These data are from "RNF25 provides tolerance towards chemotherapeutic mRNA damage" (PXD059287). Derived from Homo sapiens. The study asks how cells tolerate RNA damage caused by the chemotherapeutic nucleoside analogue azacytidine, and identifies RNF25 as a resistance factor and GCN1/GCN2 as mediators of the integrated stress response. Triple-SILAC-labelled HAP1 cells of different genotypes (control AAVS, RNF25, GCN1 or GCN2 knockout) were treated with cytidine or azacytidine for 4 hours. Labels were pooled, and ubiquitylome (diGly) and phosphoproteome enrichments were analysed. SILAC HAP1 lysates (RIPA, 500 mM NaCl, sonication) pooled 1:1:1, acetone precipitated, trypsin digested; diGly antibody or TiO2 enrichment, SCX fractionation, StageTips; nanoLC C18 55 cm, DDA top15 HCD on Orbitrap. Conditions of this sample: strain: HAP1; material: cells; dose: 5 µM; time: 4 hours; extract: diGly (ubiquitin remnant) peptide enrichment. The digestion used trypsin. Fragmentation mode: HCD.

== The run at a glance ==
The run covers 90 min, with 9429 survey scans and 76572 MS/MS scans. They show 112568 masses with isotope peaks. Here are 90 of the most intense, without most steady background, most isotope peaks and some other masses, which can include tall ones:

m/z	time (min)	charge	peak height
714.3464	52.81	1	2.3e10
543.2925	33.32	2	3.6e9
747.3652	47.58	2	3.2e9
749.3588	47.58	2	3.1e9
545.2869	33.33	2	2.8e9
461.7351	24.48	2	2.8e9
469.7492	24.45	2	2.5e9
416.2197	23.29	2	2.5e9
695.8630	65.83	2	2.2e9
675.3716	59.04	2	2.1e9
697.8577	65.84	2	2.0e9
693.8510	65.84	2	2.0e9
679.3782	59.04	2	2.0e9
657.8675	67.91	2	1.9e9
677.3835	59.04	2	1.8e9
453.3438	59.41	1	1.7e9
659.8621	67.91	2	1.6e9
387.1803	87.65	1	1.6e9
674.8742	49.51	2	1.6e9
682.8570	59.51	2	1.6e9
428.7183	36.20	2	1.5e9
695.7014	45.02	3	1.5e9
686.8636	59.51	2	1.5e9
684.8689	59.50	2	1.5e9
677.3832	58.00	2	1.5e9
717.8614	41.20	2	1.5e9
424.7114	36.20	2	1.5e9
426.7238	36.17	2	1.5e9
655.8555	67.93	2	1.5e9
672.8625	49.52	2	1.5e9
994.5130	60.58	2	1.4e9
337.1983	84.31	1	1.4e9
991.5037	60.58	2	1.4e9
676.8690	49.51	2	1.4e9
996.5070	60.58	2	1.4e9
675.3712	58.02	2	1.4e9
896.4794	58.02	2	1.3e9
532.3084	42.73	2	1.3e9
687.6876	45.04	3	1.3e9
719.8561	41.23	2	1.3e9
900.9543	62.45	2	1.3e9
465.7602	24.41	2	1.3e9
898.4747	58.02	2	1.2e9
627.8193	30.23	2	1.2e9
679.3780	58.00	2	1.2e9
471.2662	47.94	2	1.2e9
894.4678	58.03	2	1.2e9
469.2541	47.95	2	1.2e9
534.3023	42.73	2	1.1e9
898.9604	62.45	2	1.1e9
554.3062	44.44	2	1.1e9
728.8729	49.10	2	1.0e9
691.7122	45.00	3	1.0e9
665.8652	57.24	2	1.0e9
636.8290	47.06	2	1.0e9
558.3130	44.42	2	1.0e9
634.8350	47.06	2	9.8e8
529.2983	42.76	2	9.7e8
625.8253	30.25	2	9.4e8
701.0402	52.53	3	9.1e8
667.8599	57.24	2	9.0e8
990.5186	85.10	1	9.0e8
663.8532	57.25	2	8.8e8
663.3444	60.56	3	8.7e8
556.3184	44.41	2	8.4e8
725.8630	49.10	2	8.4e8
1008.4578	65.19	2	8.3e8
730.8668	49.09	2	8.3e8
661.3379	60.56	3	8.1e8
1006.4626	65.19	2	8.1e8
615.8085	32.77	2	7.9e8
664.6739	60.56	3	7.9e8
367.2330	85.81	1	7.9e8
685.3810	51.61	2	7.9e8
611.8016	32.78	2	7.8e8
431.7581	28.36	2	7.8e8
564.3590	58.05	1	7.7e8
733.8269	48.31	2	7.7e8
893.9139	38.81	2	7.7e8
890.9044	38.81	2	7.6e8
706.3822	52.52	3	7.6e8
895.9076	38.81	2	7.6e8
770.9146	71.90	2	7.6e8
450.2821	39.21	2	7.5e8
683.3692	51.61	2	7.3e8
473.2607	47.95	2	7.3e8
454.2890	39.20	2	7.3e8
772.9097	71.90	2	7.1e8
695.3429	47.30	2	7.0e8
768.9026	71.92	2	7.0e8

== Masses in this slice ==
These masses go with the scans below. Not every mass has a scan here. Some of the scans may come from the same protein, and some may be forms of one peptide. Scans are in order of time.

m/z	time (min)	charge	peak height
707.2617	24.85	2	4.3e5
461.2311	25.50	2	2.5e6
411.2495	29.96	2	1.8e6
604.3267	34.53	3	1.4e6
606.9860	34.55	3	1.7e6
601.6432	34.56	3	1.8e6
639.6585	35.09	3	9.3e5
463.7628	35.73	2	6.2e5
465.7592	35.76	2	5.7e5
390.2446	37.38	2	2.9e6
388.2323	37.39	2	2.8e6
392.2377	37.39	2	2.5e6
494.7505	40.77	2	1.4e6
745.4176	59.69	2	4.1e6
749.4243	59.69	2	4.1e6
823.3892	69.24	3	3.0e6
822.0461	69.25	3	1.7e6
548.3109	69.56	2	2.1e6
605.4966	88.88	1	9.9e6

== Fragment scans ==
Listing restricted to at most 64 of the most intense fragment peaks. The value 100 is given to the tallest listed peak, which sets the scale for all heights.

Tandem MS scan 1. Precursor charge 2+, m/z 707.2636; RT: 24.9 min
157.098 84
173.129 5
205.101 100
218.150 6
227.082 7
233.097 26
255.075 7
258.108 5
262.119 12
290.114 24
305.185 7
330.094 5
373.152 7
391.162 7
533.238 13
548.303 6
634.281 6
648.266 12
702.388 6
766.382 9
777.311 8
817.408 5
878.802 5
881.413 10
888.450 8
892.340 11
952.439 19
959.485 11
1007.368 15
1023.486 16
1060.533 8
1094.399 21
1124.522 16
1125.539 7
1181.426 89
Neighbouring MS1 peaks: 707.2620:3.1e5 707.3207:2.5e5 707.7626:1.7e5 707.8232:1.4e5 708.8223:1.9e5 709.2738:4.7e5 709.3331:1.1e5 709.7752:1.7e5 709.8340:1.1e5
Proposed sequence: TMSSDDEDC[+125.0477]SAK
Conf.: very likely, 90%
Protein: Integrator complex subunit 10 (INTS10, Q9NVR2)
Identified fragments:
205.101,a2
218.150,y2
233.097,b2
305.185,y3
533.238,y4
648.266,y5
777.311,y6
892.340,y7
1007.368,y8
1094.399,y9
1181.426,y10

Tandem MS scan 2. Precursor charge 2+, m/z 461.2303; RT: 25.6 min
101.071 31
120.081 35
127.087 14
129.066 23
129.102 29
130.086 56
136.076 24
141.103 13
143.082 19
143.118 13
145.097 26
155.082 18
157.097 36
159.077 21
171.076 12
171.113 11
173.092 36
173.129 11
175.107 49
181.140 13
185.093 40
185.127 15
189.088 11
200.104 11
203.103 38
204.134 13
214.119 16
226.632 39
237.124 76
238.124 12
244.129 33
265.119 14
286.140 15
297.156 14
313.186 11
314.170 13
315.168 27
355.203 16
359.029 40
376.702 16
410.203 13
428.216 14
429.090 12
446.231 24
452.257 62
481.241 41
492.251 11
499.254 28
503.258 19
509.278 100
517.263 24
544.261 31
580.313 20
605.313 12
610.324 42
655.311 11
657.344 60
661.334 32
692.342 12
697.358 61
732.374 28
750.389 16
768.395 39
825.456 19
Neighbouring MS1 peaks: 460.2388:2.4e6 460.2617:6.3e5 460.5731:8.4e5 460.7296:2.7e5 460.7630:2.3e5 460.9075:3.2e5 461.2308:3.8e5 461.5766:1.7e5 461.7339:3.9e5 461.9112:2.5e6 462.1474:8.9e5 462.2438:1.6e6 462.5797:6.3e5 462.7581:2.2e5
Proposed sequence: TYITEER[+10.0083]
Conf.: toss-up, 55%
Lower-ranked matches: other [toss-up, 45%]
Protein: MAX gene-associated protein (MGA, Q8IWI9), if the peptide is right
Identified fragments:
136.076,imm Y
185.127,y1
237.124,a2
265.119,b2
314.170,y2
544.261,y4
657.344,y5

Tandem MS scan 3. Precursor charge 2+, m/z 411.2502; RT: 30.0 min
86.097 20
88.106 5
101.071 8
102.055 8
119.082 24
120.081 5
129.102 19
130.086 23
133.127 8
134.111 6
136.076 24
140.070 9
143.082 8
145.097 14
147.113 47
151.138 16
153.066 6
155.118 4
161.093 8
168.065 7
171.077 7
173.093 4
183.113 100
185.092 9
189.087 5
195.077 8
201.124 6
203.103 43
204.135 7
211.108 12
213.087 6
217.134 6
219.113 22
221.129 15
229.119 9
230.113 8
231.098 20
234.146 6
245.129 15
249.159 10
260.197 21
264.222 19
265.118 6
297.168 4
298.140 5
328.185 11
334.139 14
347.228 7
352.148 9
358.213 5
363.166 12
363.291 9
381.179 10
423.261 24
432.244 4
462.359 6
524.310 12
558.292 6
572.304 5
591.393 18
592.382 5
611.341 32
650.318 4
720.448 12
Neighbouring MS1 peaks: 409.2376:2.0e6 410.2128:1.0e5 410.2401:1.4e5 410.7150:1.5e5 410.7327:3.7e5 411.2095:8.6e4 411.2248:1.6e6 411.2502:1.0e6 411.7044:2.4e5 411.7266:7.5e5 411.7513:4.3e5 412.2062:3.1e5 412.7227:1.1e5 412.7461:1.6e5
Proposed sequence: TEEVVLK[+4.0251]
Conf.: very likely, 95%
Protein: MAX gene-associated protein (MGA, Q8IWI9) (or a close relative)
Identified fragments:
86.097,imm L/I
102.055,imm E
133.127,y1-18
134.111,y1-17
151.138,y1
203.103,a2
213.087,b2-18
231.098,b2
264.222,y2
328.185,int. EVV
363.291,y3
462.359,y4
720.448,y6

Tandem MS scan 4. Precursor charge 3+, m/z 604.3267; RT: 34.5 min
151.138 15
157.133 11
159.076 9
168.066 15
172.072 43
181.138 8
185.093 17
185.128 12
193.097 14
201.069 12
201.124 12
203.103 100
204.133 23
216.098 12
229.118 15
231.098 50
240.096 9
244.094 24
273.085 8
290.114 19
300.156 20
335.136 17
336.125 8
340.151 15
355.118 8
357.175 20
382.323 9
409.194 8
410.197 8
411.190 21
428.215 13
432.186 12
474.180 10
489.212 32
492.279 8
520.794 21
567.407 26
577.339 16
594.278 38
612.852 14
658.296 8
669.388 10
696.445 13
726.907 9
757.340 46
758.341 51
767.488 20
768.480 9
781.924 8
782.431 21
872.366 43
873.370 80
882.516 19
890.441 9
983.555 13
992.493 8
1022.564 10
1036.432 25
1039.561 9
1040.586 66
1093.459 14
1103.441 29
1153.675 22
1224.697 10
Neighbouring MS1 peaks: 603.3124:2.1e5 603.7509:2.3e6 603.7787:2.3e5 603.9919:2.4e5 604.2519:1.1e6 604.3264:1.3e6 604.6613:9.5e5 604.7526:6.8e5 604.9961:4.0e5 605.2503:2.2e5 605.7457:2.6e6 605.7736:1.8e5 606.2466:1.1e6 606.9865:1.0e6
Proposed sequence: TEQDLALGTDAEGQK[+4.0251]VK[+4.0251]
Conf.: near certain, 99%
Protein: Syntaxin-binding protein 3 (STXBP3, O00186)
Identified fragments:
151.138,y1
203.103,a2
231.098,b2
300.156,int. DLA
357.175,int. QDL
382.323,y3
428.215,int. QDLA
474.180,b4
492.279,y9^2+
520.794,y10^2+
567.407,y5
577.339,y11^2+
612.852,y12^2+
658.296,b6
669.388,y13^2+
696.445,y6
726.907,y14^2+
767.488,y7
781.924,y15-18^2+
782.431,y15-17^2+
882.516,y8
983.555,y9
1022.564,y10-18
1040.586,y10
1153.675,y11
1224.697,y12

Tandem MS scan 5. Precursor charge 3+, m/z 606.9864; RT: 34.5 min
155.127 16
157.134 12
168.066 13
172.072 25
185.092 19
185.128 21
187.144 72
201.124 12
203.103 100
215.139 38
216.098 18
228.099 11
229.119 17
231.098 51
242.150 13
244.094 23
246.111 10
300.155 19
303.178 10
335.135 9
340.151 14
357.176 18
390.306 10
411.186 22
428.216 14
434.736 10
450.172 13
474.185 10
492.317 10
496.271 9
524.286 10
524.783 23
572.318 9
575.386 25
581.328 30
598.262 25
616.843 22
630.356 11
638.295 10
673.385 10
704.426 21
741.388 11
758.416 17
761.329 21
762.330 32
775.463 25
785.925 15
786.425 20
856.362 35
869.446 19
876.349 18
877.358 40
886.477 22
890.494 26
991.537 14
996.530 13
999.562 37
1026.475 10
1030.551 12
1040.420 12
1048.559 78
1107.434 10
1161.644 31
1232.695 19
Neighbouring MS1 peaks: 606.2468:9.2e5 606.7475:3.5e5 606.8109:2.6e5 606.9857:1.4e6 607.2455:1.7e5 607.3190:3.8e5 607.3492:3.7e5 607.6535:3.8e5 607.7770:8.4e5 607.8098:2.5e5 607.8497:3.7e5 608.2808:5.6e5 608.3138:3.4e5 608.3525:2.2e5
Compared with scan 4, the neutral mass is about 7.98 Da heavier. Shared peaks include scan 4's b2 and b4. Shifted by that mass: that scan's y3 to 390.306, y5 to 575.386, y6 to 704.426, y7 to 775.463, y8 to 890.494.
Proposed sequence: TEQDLALGTDAEGQK[+8.0142]VK[+8.0142]
Conf.: near certain, 99%
Protein: Syntaxin-binding protein 3 (STXBP3, O00186)
Identified fragments:
155.127,y1
157.134,int. LA-28
185.128,int. LA
187.144,y3-17^2+
201.124,int. DL-28
203.103,a2
216.098,int. QD-28
229.119,int. DL
231.098,b2
242.150,int. ALG
244.094,int. QD
300.155,int. DLA
357.176,int. QDL
390.306,y3
428.216,int. QDLA
474.185,b4
496.271,y9^2+
524.783,y10^2+
572.318,y11-18^2+
575.386,y5
581.328,y11^2+
616.843,y12^2+
673.385,y13^2+
704.426,y6
775.463,y7
785.925,y15-18^2+
786.425,y15-17^2+
890.494,y8
991.537,y9
1026.475,b10-18
1030.551,y10-18
1048.559,y10
1161.644,y11
1232.695,y12

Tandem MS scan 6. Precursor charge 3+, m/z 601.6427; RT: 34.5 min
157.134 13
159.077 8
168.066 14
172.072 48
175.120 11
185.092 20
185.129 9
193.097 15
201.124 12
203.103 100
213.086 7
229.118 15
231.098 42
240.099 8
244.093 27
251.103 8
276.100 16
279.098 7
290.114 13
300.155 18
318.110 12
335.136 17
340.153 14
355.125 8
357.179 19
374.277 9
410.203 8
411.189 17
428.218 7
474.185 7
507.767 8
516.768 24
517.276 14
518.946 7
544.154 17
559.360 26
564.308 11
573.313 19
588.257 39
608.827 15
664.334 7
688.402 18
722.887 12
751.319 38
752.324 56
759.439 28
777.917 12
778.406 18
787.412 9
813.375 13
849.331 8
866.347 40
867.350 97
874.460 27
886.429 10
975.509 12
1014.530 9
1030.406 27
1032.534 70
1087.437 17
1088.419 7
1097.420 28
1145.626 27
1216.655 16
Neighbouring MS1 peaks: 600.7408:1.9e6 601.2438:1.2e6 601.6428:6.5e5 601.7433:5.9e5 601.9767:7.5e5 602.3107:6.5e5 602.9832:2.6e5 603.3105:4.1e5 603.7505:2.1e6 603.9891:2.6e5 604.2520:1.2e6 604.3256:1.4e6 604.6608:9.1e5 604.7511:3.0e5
Against scan 4, the neutral mass is about 8.05 Da lighter. The peaks in common include scan 4's b2 and b4. Shifted by that mass: that scan's y3 to 374.277, y5 to 559.360, y6 to 688.402, y7 to 759.439, y8 to 874.460.
Proposed sequence: TEQDLALGTDAEGQKVK
Conf.: near certain, 99%
Protein: Syntaxin-binding protein 3 (STXBP3, O00186)
Identified fragments:
203.103,a2
213.086,b2-18
231.098,b2
300.155,int. DLA
357.179,int. QDL
374.277,y3
474.185,b4
507.767,y10-18^2+
516.768,y10^2+
559.360,y5
564.308,y11-18^2+
573.313,y11^2+
608.827,y12^2+
688.402,y6
722.887,y14^2+
759.439,y7
777.917,y15-18^2+
778.406,y15-17^2+
874.460,y8
975.509,y9
1014.530,y10-18
1032.534,y10
1145.626,y11
1216.655,y12

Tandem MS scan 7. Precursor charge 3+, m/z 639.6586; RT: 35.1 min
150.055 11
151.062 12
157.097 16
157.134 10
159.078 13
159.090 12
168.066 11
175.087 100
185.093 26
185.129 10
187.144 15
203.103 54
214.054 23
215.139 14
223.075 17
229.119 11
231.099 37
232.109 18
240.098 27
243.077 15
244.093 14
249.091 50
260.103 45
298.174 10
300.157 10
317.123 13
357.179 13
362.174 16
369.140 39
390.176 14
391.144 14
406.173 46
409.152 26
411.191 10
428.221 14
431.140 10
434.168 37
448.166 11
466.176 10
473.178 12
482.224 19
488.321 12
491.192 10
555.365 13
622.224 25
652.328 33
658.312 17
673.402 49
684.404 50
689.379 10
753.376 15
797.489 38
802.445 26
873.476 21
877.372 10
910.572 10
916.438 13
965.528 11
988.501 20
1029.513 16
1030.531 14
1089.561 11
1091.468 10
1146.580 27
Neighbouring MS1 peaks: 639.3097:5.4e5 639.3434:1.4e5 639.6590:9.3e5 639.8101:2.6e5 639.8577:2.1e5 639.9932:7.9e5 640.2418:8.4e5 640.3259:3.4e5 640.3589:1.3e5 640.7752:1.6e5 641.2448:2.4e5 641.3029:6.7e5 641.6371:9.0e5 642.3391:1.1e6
Against scan 6, the neutral mass is about 114.05 Da heavier. Shared peaks include scan 6's b2. Moved by the same mass: that scan's y3 to 488.321, y5 to 673.402, y6 to 802.445, y7 to 873.476, y8 to 988.501.
Proposed sequence: TEQDLALGTDAEGQK[+114.0429]VK
Conf.: likely, 70%
Lower-ranked matches: TEQDLALGTDAEGQKVK[+114.0429] [long shot, 30%]
Positional isomers that this scan does not fully resolve.
Protein: Syntaxin-binding protein 3 (STXBP3, O00186)
Identified fragments (best match):
203.103,a2
231.099,b2
300.157,int. DLA
357.179,int. QDL
488.321,y3
658.312,b6
673.402,y5
753.376,b7-18
802.445,y6
873.476,y7
988.501,y8
1089.561,y9
1146.580,y10

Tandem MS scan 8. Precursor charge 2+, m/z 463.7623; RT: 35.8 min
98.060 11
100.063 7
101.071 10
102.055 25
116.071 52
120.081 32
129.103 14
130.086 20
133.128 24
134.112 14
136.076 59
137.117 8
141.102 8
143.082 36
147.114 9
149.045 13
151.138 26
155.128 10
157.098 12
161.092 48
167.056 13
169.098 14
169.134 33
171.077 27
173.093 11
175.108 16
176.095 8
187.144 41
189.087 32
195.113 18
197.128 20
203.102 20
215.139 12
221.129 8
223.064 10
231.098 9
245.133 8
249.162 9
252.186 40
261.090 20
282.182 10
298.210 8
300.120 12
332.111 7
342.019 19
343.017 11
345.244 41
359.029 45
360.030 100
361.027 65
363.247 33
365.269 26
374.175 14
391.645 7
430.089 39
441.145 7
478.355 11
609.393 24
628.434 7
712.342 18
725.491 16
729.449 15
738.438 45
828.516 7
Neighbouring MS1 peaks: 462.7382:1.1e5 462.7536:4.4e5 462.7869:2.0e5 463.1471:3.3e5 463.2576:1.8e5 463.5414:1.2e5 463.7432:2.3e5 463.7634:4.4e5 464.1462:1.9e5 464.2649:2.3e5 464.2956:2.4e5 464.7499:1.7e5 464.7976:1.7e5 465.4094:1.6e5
Proposed sequence: STEMILTK[+4.0251]
Conf.: near certain, 99%
Protein: MAX gene-associated protein (MGA, Q8IWI9)
Identified fragments:
102.055,imm E
133.128,y1-18
134.112,y1-17
151.138,y1
161.092,a2
171.077,b2-18
189.087,b2
252.186,y2
300.120,b3-18
365.269,y3
374.175,int. EMI
478.355,y4
609.393,y5
738.438,y6

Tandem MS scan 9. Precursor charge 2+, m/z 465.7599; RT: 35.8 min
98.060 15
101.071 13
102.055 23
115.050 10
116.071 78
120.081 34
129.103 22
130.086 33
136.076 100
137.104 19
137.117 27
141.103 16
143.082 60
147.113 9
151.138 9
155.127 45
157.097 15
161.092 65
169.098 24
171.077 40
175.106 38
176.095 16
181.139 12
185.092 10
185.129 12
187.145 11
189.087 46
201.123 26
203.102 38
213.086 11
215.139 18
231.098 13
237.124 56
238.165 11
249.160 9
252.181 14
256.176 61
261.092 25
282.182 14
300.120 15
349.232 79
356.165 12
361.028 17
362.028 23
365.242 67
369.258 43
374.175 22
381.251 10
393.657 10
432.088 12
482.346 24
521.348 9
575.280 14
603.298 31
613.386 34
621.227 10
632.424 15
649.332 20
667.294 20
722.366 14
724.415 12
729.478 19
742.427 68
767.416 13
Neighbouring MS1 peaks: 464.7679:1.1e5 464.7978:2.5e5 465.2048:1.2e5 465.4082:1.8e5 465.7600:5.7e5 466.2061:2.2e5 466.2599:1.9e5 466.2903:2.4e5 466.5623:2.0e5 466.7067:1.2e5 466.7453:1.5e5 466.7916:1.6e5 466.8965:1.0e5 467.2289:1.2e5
Relative to scan 8, this peptide measures about 4.00 Da heavier. The peaks in common include scan 8's b2. Shifted by that mass: scan 8's y2 to 256.176, y3 to 369.258, y4 to 482.346, y5 to 613.386, y6 to 742.427.
Proposed sequence: STEMILTK[+8.0142]
Conf.: near certain, 99%
Protein: MAX gene-associated protein (MGA, Q8IWI9)
Identified fragments:
102.055,imm E
137.117,y1-18
155.127,y1
161.092,a2
171.077,b2-18
189.087,b2
238.165,y2-18
256.176,y2
300.120,b3-18
356.165,int. EMI-18
369.258,y3
374.175,int. EMI
482.346,y4
613.386,y5
724.415,y6-18
742.427,y6

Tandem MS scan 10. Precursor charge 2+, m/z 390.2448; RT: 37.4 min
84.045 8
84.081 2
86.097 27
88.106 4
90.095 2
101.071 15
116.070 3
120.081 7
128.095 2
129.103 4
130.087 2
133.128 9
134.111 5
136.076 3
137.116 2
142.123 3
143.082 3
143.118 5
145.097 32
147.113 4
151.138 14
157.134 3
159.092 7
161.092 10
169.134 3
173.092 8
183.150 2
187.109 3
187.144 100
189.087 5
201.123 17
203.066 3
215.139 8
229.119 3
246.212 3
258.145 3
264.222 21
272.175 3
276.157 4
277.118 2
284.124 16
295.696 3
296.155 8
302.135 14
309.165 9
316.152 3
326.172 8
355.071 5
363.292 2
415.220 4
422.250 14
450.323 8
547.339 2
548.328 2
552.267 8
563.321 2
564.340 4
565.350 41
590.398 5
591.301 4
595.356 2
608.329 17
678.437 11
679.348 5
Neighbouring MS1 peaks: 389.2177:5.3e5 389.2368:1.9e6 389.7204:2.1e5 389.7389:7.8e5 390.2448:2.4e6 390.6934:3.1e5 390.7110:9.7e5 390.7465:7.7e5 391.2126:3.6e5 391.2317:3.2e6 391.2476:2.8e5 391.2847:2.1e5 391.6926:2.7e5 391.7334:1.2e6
Proposed sequence: TLDSVLK[+4.0251]
Conf.: near certain, 99%
Protein: MAX gene-associated protein (MGA, Q8IWI9) (or a close relative)
Identified fragments:
86.097,imm L/I
133.128,y1-18
134.111,y1-17
151.138,y1
187.109,int. SV
187.144,a2
201.123,int. LD-28
203.066,int. DS
215.139,b2
229.119,int. LD
246.212,y2-18
264.222,y2
284.124,int. DSV-18
302.135,int. DSV
316.152,int. LDS
363.292,y3
415.220,int. LDSV
450.323,y4
547.339,y5-18
548.328,y5-17
565.350,y5
678.437,y6

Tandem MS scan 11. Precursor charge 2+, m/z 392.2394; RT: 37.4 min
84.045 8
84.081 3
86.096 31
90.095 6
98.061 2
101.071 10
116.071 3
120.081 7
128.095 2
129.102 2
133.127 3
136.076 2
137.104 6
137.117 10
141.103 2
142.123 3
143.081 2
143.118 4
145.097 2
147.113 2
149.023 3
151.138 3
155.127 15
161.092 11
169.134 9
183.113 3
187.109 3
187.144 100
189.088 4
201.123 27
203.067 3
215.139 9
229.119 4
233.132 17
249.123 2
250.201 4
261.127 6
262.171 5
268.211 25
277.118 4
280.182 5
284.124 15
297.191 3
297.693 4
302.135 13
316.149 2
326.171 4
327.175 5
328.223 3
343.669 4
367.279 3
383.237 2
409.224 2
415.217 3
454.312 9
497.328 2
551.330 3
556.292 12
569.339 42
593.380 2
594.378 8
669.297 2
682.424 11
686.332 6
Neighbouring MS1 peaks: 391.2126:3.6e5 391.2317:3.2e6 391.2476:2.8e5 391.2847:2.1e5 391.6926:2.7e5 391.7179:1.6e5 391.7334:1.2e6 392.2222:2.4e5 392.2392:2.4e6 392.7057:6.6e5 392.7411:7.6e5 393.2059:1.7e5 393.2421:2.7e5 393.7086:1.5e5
Compared with scan 10, the neutral mass is about 3.99 Da heavier. Recurring here: scan 10's b2. Moved by the same mass: scan 10's y1 to 155.127, y2 to 268.211, y3 to 367.279, y4 to 454.312, y5 to 569.339.
Proposed sequence: TLDSVLK[+8.0142]
Conf.: near certain, 99%
Protein: MAX gene-associated protein (MGA, Q8IWI9) (or a close relative)
Identified fragments:
86.096,imm L/I
137.117,y1-18
155.127,y1
187.109,int. SV
187.144,a2
201.123,int. LD-28
203.067,int. DS
215.139,b2
229.119,int. LD
250.201,y2-18
268.211,y2
284.124,int. DSV-18
302.135,int. DSV
316.149,int. LDS
367.279,y3
383.237,parent-18^2+
415.217,int. LDSV
454.312,y4
551.330,y5-18
569.339,y5
682.424,y6

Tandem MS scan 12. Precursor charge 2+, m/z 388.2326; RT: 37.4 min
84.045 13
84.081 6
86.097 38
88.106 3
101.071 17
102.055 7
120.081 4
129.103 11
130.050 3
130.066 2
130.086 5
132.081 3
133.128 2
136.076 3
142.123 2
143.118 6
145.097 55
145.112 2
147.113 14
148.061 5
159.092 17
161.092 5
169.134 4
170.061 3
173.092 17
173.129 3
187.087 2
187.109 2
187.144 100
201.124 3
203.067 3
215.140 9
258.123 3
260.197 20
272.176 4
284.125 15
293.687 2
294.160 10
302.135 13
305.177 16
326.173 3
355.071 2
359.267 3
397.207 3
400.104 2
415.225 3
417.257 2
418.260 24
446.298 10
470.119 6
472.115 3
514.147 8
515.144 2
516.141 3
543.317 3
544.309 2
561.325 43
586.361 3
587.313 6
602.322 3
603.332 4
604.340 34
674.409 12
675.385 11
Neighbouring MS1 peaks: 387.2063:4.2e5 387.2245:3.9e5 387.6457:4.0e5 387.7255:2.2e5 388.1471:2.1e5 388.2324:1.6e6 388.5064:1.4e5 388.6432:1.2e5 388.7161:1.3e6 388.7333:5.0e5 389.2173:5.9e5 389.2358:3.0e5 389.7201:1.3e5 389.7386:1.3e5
Against scan 10, this peptide measures about 4.02 Da lighter. The peaks in common include that scan's b2. Shifted by that mass: scan 10's y1 to 147.113, y2 to 260.197, y3 to 359.267, y4 to 446.298, y5 to 561.325.
Proposed sequence: TLDSVLK
Conf.: near certain, 99%
Protein: MAX gene-associated protein (MGA, Q8IWI9) (or a close relative)
Identified fragments:
84.081,imm K-17
86.097,imm L/I
129.103,y1-18
130.086,y1-17
147.113,y1
187.144,a2
215.140,b2
260.197,y2
284.125,int. DSV-18
302.135,int. DSV
359.267,y3
446.298,y4
543.317,y5-18
561.325,y5
674.409,y6

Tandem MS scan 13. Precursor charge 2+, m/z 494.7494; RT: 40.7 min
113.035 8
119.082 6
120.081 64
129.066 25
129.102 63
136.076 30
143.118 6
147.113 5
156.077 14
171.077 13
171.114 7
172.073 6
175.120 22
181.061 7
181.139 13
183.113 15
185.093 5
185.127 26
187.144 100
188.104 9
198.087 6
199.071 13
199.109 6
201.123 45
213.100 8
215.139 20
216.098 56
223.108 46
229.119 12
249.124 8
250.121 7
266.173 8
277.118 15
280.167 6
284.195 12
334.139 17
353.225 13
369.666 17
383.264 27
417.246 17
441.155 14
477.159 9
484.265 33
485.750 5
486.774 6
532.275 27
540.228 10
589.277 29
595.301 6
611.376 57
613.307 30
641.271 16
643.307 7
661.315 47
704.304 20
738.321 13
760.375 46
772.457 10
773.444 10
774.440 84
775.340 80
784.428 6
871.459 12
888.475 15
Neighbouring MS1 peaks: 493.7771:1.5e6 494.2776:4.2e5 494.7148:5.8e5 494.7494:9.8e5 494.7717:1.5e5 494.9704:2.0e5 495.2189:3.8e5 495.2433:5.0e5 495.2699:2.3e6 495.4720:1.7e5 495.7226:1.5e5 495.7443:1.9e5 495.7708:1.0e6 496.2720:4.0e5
Proposed sequence: EVFEMATR[+6.0201]
Conf.: very likely, 85%
Lower-ranked matches: other [long shot, 15%]
Protein: Transforming protein RhoA (RHOA, P61586) (or a close relative)
Identified fragments:
120.081,imm F
181.139,y1
201.123,a2
229.119,b2
353.225,y3
484.265,y4
595.301,y5-18
613.307,y5
760.375,y6

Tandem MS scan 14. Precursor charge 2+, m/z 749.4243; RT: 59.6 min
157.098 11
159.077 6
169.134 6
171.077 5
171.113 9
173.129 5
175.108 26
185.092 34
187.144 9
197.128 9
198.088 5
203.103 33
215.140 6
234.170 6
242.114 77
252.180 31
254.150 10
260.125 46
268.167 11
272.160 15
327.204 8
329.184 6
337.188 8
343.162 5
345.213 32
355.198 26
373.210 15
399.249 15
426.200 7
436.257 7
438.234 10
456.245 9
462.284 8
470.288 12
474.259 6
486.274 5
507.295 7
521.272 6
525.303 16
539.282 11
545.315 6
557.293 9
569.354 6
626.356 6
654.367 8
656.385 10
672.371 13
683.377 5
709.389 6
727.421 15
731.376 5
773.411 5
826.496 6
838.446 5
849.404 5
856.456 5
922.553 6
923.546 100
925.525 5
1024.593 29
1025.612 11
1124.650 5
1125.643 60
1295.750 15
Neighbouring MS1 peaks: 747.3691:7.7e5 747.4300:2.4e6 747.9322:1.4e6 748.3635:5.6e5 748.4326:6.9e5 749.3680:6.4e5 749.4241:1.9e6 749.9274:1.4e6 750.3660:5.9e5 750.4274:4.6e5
Proposed sequence: TTGITTPVASVAFPK[+8.0142]
Conf.: near certain, 99%
Protein: MAX gene-associated protein (MGA, Q8IWI9)
Identified fragments:
159.077,int. TG
169.134,int. PV-28
171.113,int. GI
175.108,a2
185.092,b2-18
187.144,int. IT-28
197.128,int. PV
203.103,b2
215.140,int. IT
234.170,y2-18
242.114,b3-18
252.180,y2
254.150,int. TGI-18
260.125,b3
268.167,int. PVA
272.160,int. TGI
329.184,int. ASVA
345.213,a4
355.198,b4-18
373.210,b4
399.249,y3
456.245,b5-18
470.288,y4
474.259,b5
525.303,int. PVASVA
557.293,b6-18
569.354,y5
656.385,y6
727.421,y7
826.496,y8
923.546,y9
1024.593,y10
1125.643,y11
1295.750,y13

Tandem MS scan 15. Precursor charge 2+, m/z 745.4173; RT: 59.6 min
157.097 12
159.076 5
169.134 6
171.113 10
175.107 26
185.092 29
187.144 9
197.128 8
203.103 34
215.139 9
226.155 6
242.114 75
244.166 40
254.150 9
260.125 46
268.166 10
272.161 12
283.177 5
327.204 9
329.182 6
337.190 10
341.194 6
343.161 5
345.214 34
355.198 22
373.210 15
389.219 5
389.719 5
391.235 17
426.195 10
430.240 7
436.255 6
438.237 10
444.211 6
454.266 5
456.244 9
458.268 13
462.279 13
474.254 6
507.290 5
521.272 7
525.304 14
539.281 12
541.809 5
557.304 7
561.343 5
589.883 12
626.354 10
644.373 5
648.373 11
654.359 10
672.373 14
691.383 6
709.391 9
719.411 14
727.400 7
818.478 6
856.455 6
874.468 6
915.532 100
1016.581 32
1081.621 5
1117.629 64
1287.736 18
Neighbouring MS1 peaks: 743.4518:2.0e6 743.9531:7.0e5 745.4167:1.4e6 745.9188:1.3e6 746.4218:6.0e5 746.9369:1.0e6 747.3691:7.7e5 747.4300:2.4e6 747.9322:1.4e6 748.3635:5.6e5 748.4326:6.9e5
Compared with scan 14, the neutral mass is about 8.01 Da lighter. Recurring here: scan 14's b2, b3, b4 and b5. Moved by the same mass: that scan's y2 to 244.166, y3 to 391.235, y5 to 561.343, y6 to 648.373, y7 to 719.411.
Proposed sequence: TTGITTPVASVAFPK
Conf.: near certain, 99%
Protein: MAX gene-associated protein (MGA, Q8IWI9)
Identified fragments:
159.076,int. TG
169.134,int. PV-28
171.113,int. GI
175.107,a2
185.092,b2-18
187.144,int. IT-28
197.128,int. PV
203.103,b2
215.139,int. IT
226.155,y2-18
242.114,b3-18
244.166,y2
254.150,int. TGI-18
260.125,b3
268.166,int. PVA
272.161,int. TGI
329.182,int. ASVA
345.214,a4
355.198,b4-18
373.210,b4
391.235,y3
454.266,int. PVASV
456.244,b5-18
458.268,y9^2+
474.254,b5
525.304,int. PVASVA
561.343,y5
644.373,y13^2+
648.373,y6
719.411,y7
818.478,y8
915.532,y9
1016.581,y10
1117.629,y11
1287.736,y13

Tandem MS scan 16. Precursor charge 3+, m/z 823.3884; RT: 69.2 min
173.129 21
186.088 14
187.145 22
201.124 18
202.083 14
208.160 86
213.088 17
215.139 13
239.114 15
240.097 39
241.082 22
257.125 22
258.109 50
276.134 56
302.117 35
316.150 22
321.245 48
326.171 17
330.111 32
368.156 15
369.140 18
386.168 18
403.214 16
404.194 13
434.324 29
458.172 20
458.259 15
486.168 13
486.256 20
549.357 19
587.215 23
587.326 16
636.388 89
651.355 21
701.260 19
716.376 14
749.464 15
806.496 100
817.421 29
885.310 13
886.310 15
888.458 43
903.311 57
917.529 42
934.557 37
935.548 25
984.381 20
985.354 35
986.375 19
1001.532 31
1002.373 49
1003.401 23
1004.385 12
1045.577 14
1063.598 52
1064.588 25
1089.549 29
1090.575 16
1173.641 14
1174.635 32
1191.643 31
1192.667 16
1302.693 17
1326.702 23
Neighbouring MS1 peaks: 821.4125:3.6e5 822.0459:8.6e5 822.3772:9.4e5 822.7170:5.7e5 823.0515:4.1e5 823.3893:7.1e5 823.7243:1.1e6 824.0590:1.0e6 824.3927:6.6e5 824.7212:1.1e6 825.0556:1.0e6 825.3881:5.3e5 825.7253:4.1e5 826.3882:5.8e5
Proposed sequence: TC[+125.0477]QENSDVFQQEQGISDLLGK[+4.0251]
Conf.: very likely, 90%
Protein: MAX gene-associated protein (MGA, Q8IWI9)
Identified fragments:
173.129,int. IS-28
186.088,int. QG
201.124,int. IS
202.083,int. NS
208.160,y2
240.097,int. QE-18
257.125,int. QQ
258.109,int. QE
276.134,int. FQ
302.117,a2
316.150,int. ISD
321.245,y3
330.111,b2
368.156,int. QQE-18
386.168,int. QQE
404.194,int. FQQ
434.324,y4
458.172,b3
486.168,int. C[+125.0477]QE
549.357,y5
587.215,b4
587.326,y11-18^2+
636.388,y6
651.355,y12-18^2+
701.260,b5
749.464,y7
806.496,y8
885.310,b7-18
903.311,b7
917.529,y9-17
934.557,y9
984.381,b8-18
985.354,b8-17
1002.373,b8
1045.577,y10-18
1063.598,y10
1173.641,y11-18
1174.635,y11-17
1191.643,y11
1302.693,y12-17

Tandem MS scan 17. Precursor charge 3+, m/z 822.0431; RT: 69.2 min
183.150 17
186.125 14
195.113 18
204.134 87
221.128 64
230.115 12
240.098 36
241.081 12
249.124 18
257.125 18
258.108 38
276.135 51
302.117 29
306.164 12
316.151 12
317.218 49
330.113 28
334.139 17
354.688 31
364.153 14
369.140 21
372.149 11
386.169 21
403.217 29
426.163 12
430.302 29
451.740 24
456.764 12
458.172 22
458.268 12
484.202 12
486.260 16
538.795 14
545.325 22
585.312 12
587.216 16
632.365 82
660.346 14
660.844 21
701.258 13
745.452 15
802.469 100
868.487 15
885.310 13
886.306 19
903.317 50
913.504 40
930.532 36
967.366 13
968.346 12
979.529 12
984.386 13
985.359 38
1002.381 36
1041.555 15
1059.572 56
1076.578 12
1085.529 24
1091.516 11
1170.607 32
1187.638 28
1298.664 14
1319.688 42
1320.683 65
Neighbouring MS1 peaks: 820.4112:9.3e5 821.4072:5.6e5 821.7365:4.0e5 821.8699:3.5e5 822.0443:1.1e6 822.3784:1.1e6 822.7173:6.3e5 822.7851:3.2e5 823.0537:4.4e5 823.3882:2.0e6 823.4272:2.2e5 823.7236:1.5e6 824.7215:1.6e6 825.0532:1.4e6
Compared with scan 16, this peptide measures about 4.04 Da lighter. The peaks in common include that scan's b2, b3, b4, b5, b7 and b8. Shifted by that mass: that scan's y3 to 317.218, y5 to 545.325, y6 to 632.365, y8 to 802.469, y9 to 930.532.
Proposed sequence: TC[+125.0477]QENSDVFQQEQGISDLLGK
Conf.: very likely, 90%
Protein: MAX gene-associated protein (MGA, Q8IWI9)
Identified fragments:
186.125,y2-18
204.134,y2
230.115,int. QE-28
240.098,int. QE-18
257.125,int. QQ
258.108,int. QE
276.135,int. FQ
302.117,a2
316.151,int. ISD
317.218,y3
330.113,b2
386.169,int. QQE
430.302,y4
456.764,y9-18^2+
458.172,b3
545.325,y5
585.312,y11-18^2+
587.216,b4
632.365,y6
701.258,b5
745.452,y7
802.469,y8
885.310,b7-18
903.317,b7
913.504,y9-17
930.532,y9
984.386,b8-18
985.359,b8-17
1002.381,b8
1041.555,y10-18
1059.572,y10
1170.607,y11-17
1187.638,y11
1298.664,y12-17

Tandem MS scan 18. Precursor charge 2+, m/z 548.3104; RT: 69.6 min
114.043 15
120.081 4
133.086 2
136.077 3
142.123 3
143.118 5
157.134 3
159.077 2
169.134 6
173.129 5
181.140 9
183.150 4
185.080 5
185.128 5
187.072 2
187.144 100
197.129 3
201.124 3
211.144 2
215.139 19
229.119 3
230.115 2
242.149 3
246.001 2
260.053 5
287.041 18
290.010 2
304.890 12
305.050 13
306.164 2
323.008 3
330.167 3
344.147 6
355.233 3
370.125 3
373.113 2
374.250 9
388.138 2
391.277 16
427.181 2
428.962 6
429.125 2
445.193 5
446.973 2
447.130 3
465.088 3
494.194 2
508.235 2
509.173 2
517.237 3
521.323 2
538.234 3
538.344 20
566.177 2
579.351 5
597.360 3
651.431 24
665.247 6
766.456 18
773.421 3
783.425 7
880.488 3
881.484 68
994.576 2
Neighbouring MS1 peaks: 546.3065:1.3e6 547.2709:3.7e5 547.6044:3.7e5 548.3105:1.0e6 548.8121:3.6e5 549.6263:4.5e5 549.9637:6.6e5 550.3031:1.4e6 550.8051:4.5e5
Proposed sequence: TLDDLFPLR[+6.0201]
Conf.: near certain, 99%
Protein: 5'-3' exoribonuclease 1 (XRN1, Q8IZH2)
Identified fragments:
120.081,imm F
181.140,y1
183.150,int. PL-28
187.144,a2
197.129,b2-18
201.124,int. LD-28
211.144,int. PL
215.139,b2
229.119,int. LD
330.167,b3
344.147,int. LDD
374.250,y3-17
391.277,y3
427.181,b4-18
445.193,b4
521.323,y4-17
538.344,y4
651.431,y5
766.456,y6
881.484,y7
994.576,y8

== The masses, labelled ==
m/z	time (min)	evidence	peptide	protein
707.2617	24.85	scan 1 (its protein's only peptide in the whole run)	TMSSDDEDC[+125.0477]SAK	INTS10 (rests on one peptide)
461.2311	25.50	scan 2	TYITEER[+10.0083] (uncertain)	MGA, if the peptide is right
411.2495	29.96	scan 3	TEEVVLK[+4.0251]	MGA (or a close relative)
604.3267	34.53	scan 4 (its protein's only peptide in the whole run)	TEQDLALGTDAEGQK[+4.0251]VK[+4.0251]	STXBP3 (rests on one peptide)
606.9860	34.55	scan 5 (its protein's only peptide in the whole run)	TEQDLALGTDAEGQK[+8.0142]VK[+8.0142]	STXBP3 (rests on one peptide)
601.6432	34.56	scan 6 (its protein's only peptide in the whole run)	TEQDLALGTDAEGQKVK	STXBP3 (rests on one peptide)
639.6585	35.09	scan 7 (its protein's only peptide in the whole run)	TEQDLALGTDAEGQK[+114.0429]VK (site uncertain)	STXBP3 (rests on one peptide)
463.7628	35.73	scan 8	STEMILTK[+4.0251]	MGA
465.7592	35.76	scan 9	STEMILTK[+8.0142]	MGA
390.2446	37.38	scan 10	TLDSVLK[+4.0251]	MGA (or a close relative)
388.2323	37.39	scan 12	TLDSVLK	MGA (or a close relative)
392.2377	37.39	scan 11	TLDSVLK[+8.0142]	MGA (or a close relative)
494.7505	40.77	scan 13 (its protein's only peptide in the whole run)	EVFEMATR[+6.0201]	RHOA (or a close relative) (rests on one peptide)
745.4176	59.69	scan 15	TTGITTPVASVAFPK	MGA
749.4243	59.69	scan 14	TTGITTPVASVAFPK[+8.0142]	MGA
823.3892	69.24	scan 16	TC[+125.0477]QENSDVFQQEQGISDLLGK[+4.0251]	MGA
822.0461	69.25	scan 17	TC[+125.0477]QENSDVFQQEQGISDLLGK	MGA
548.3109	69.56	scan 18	TLDDLFPLR[+6.0201]	XRN1
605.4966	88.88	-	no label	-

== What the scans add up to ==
- Scans 3, 8, 9, 10, 11, 12, 14, 15, 16 and 17: 5 peptides of MAX gene-associated protein (MGA, Q8IWI9). These scans cover residues 92-99, 867-873, 1663-1677, 2207-2227 and 2506-2512 of its 3065 residues. 2 of the peptides could also come from a close relative. Scan 2 may belong here too.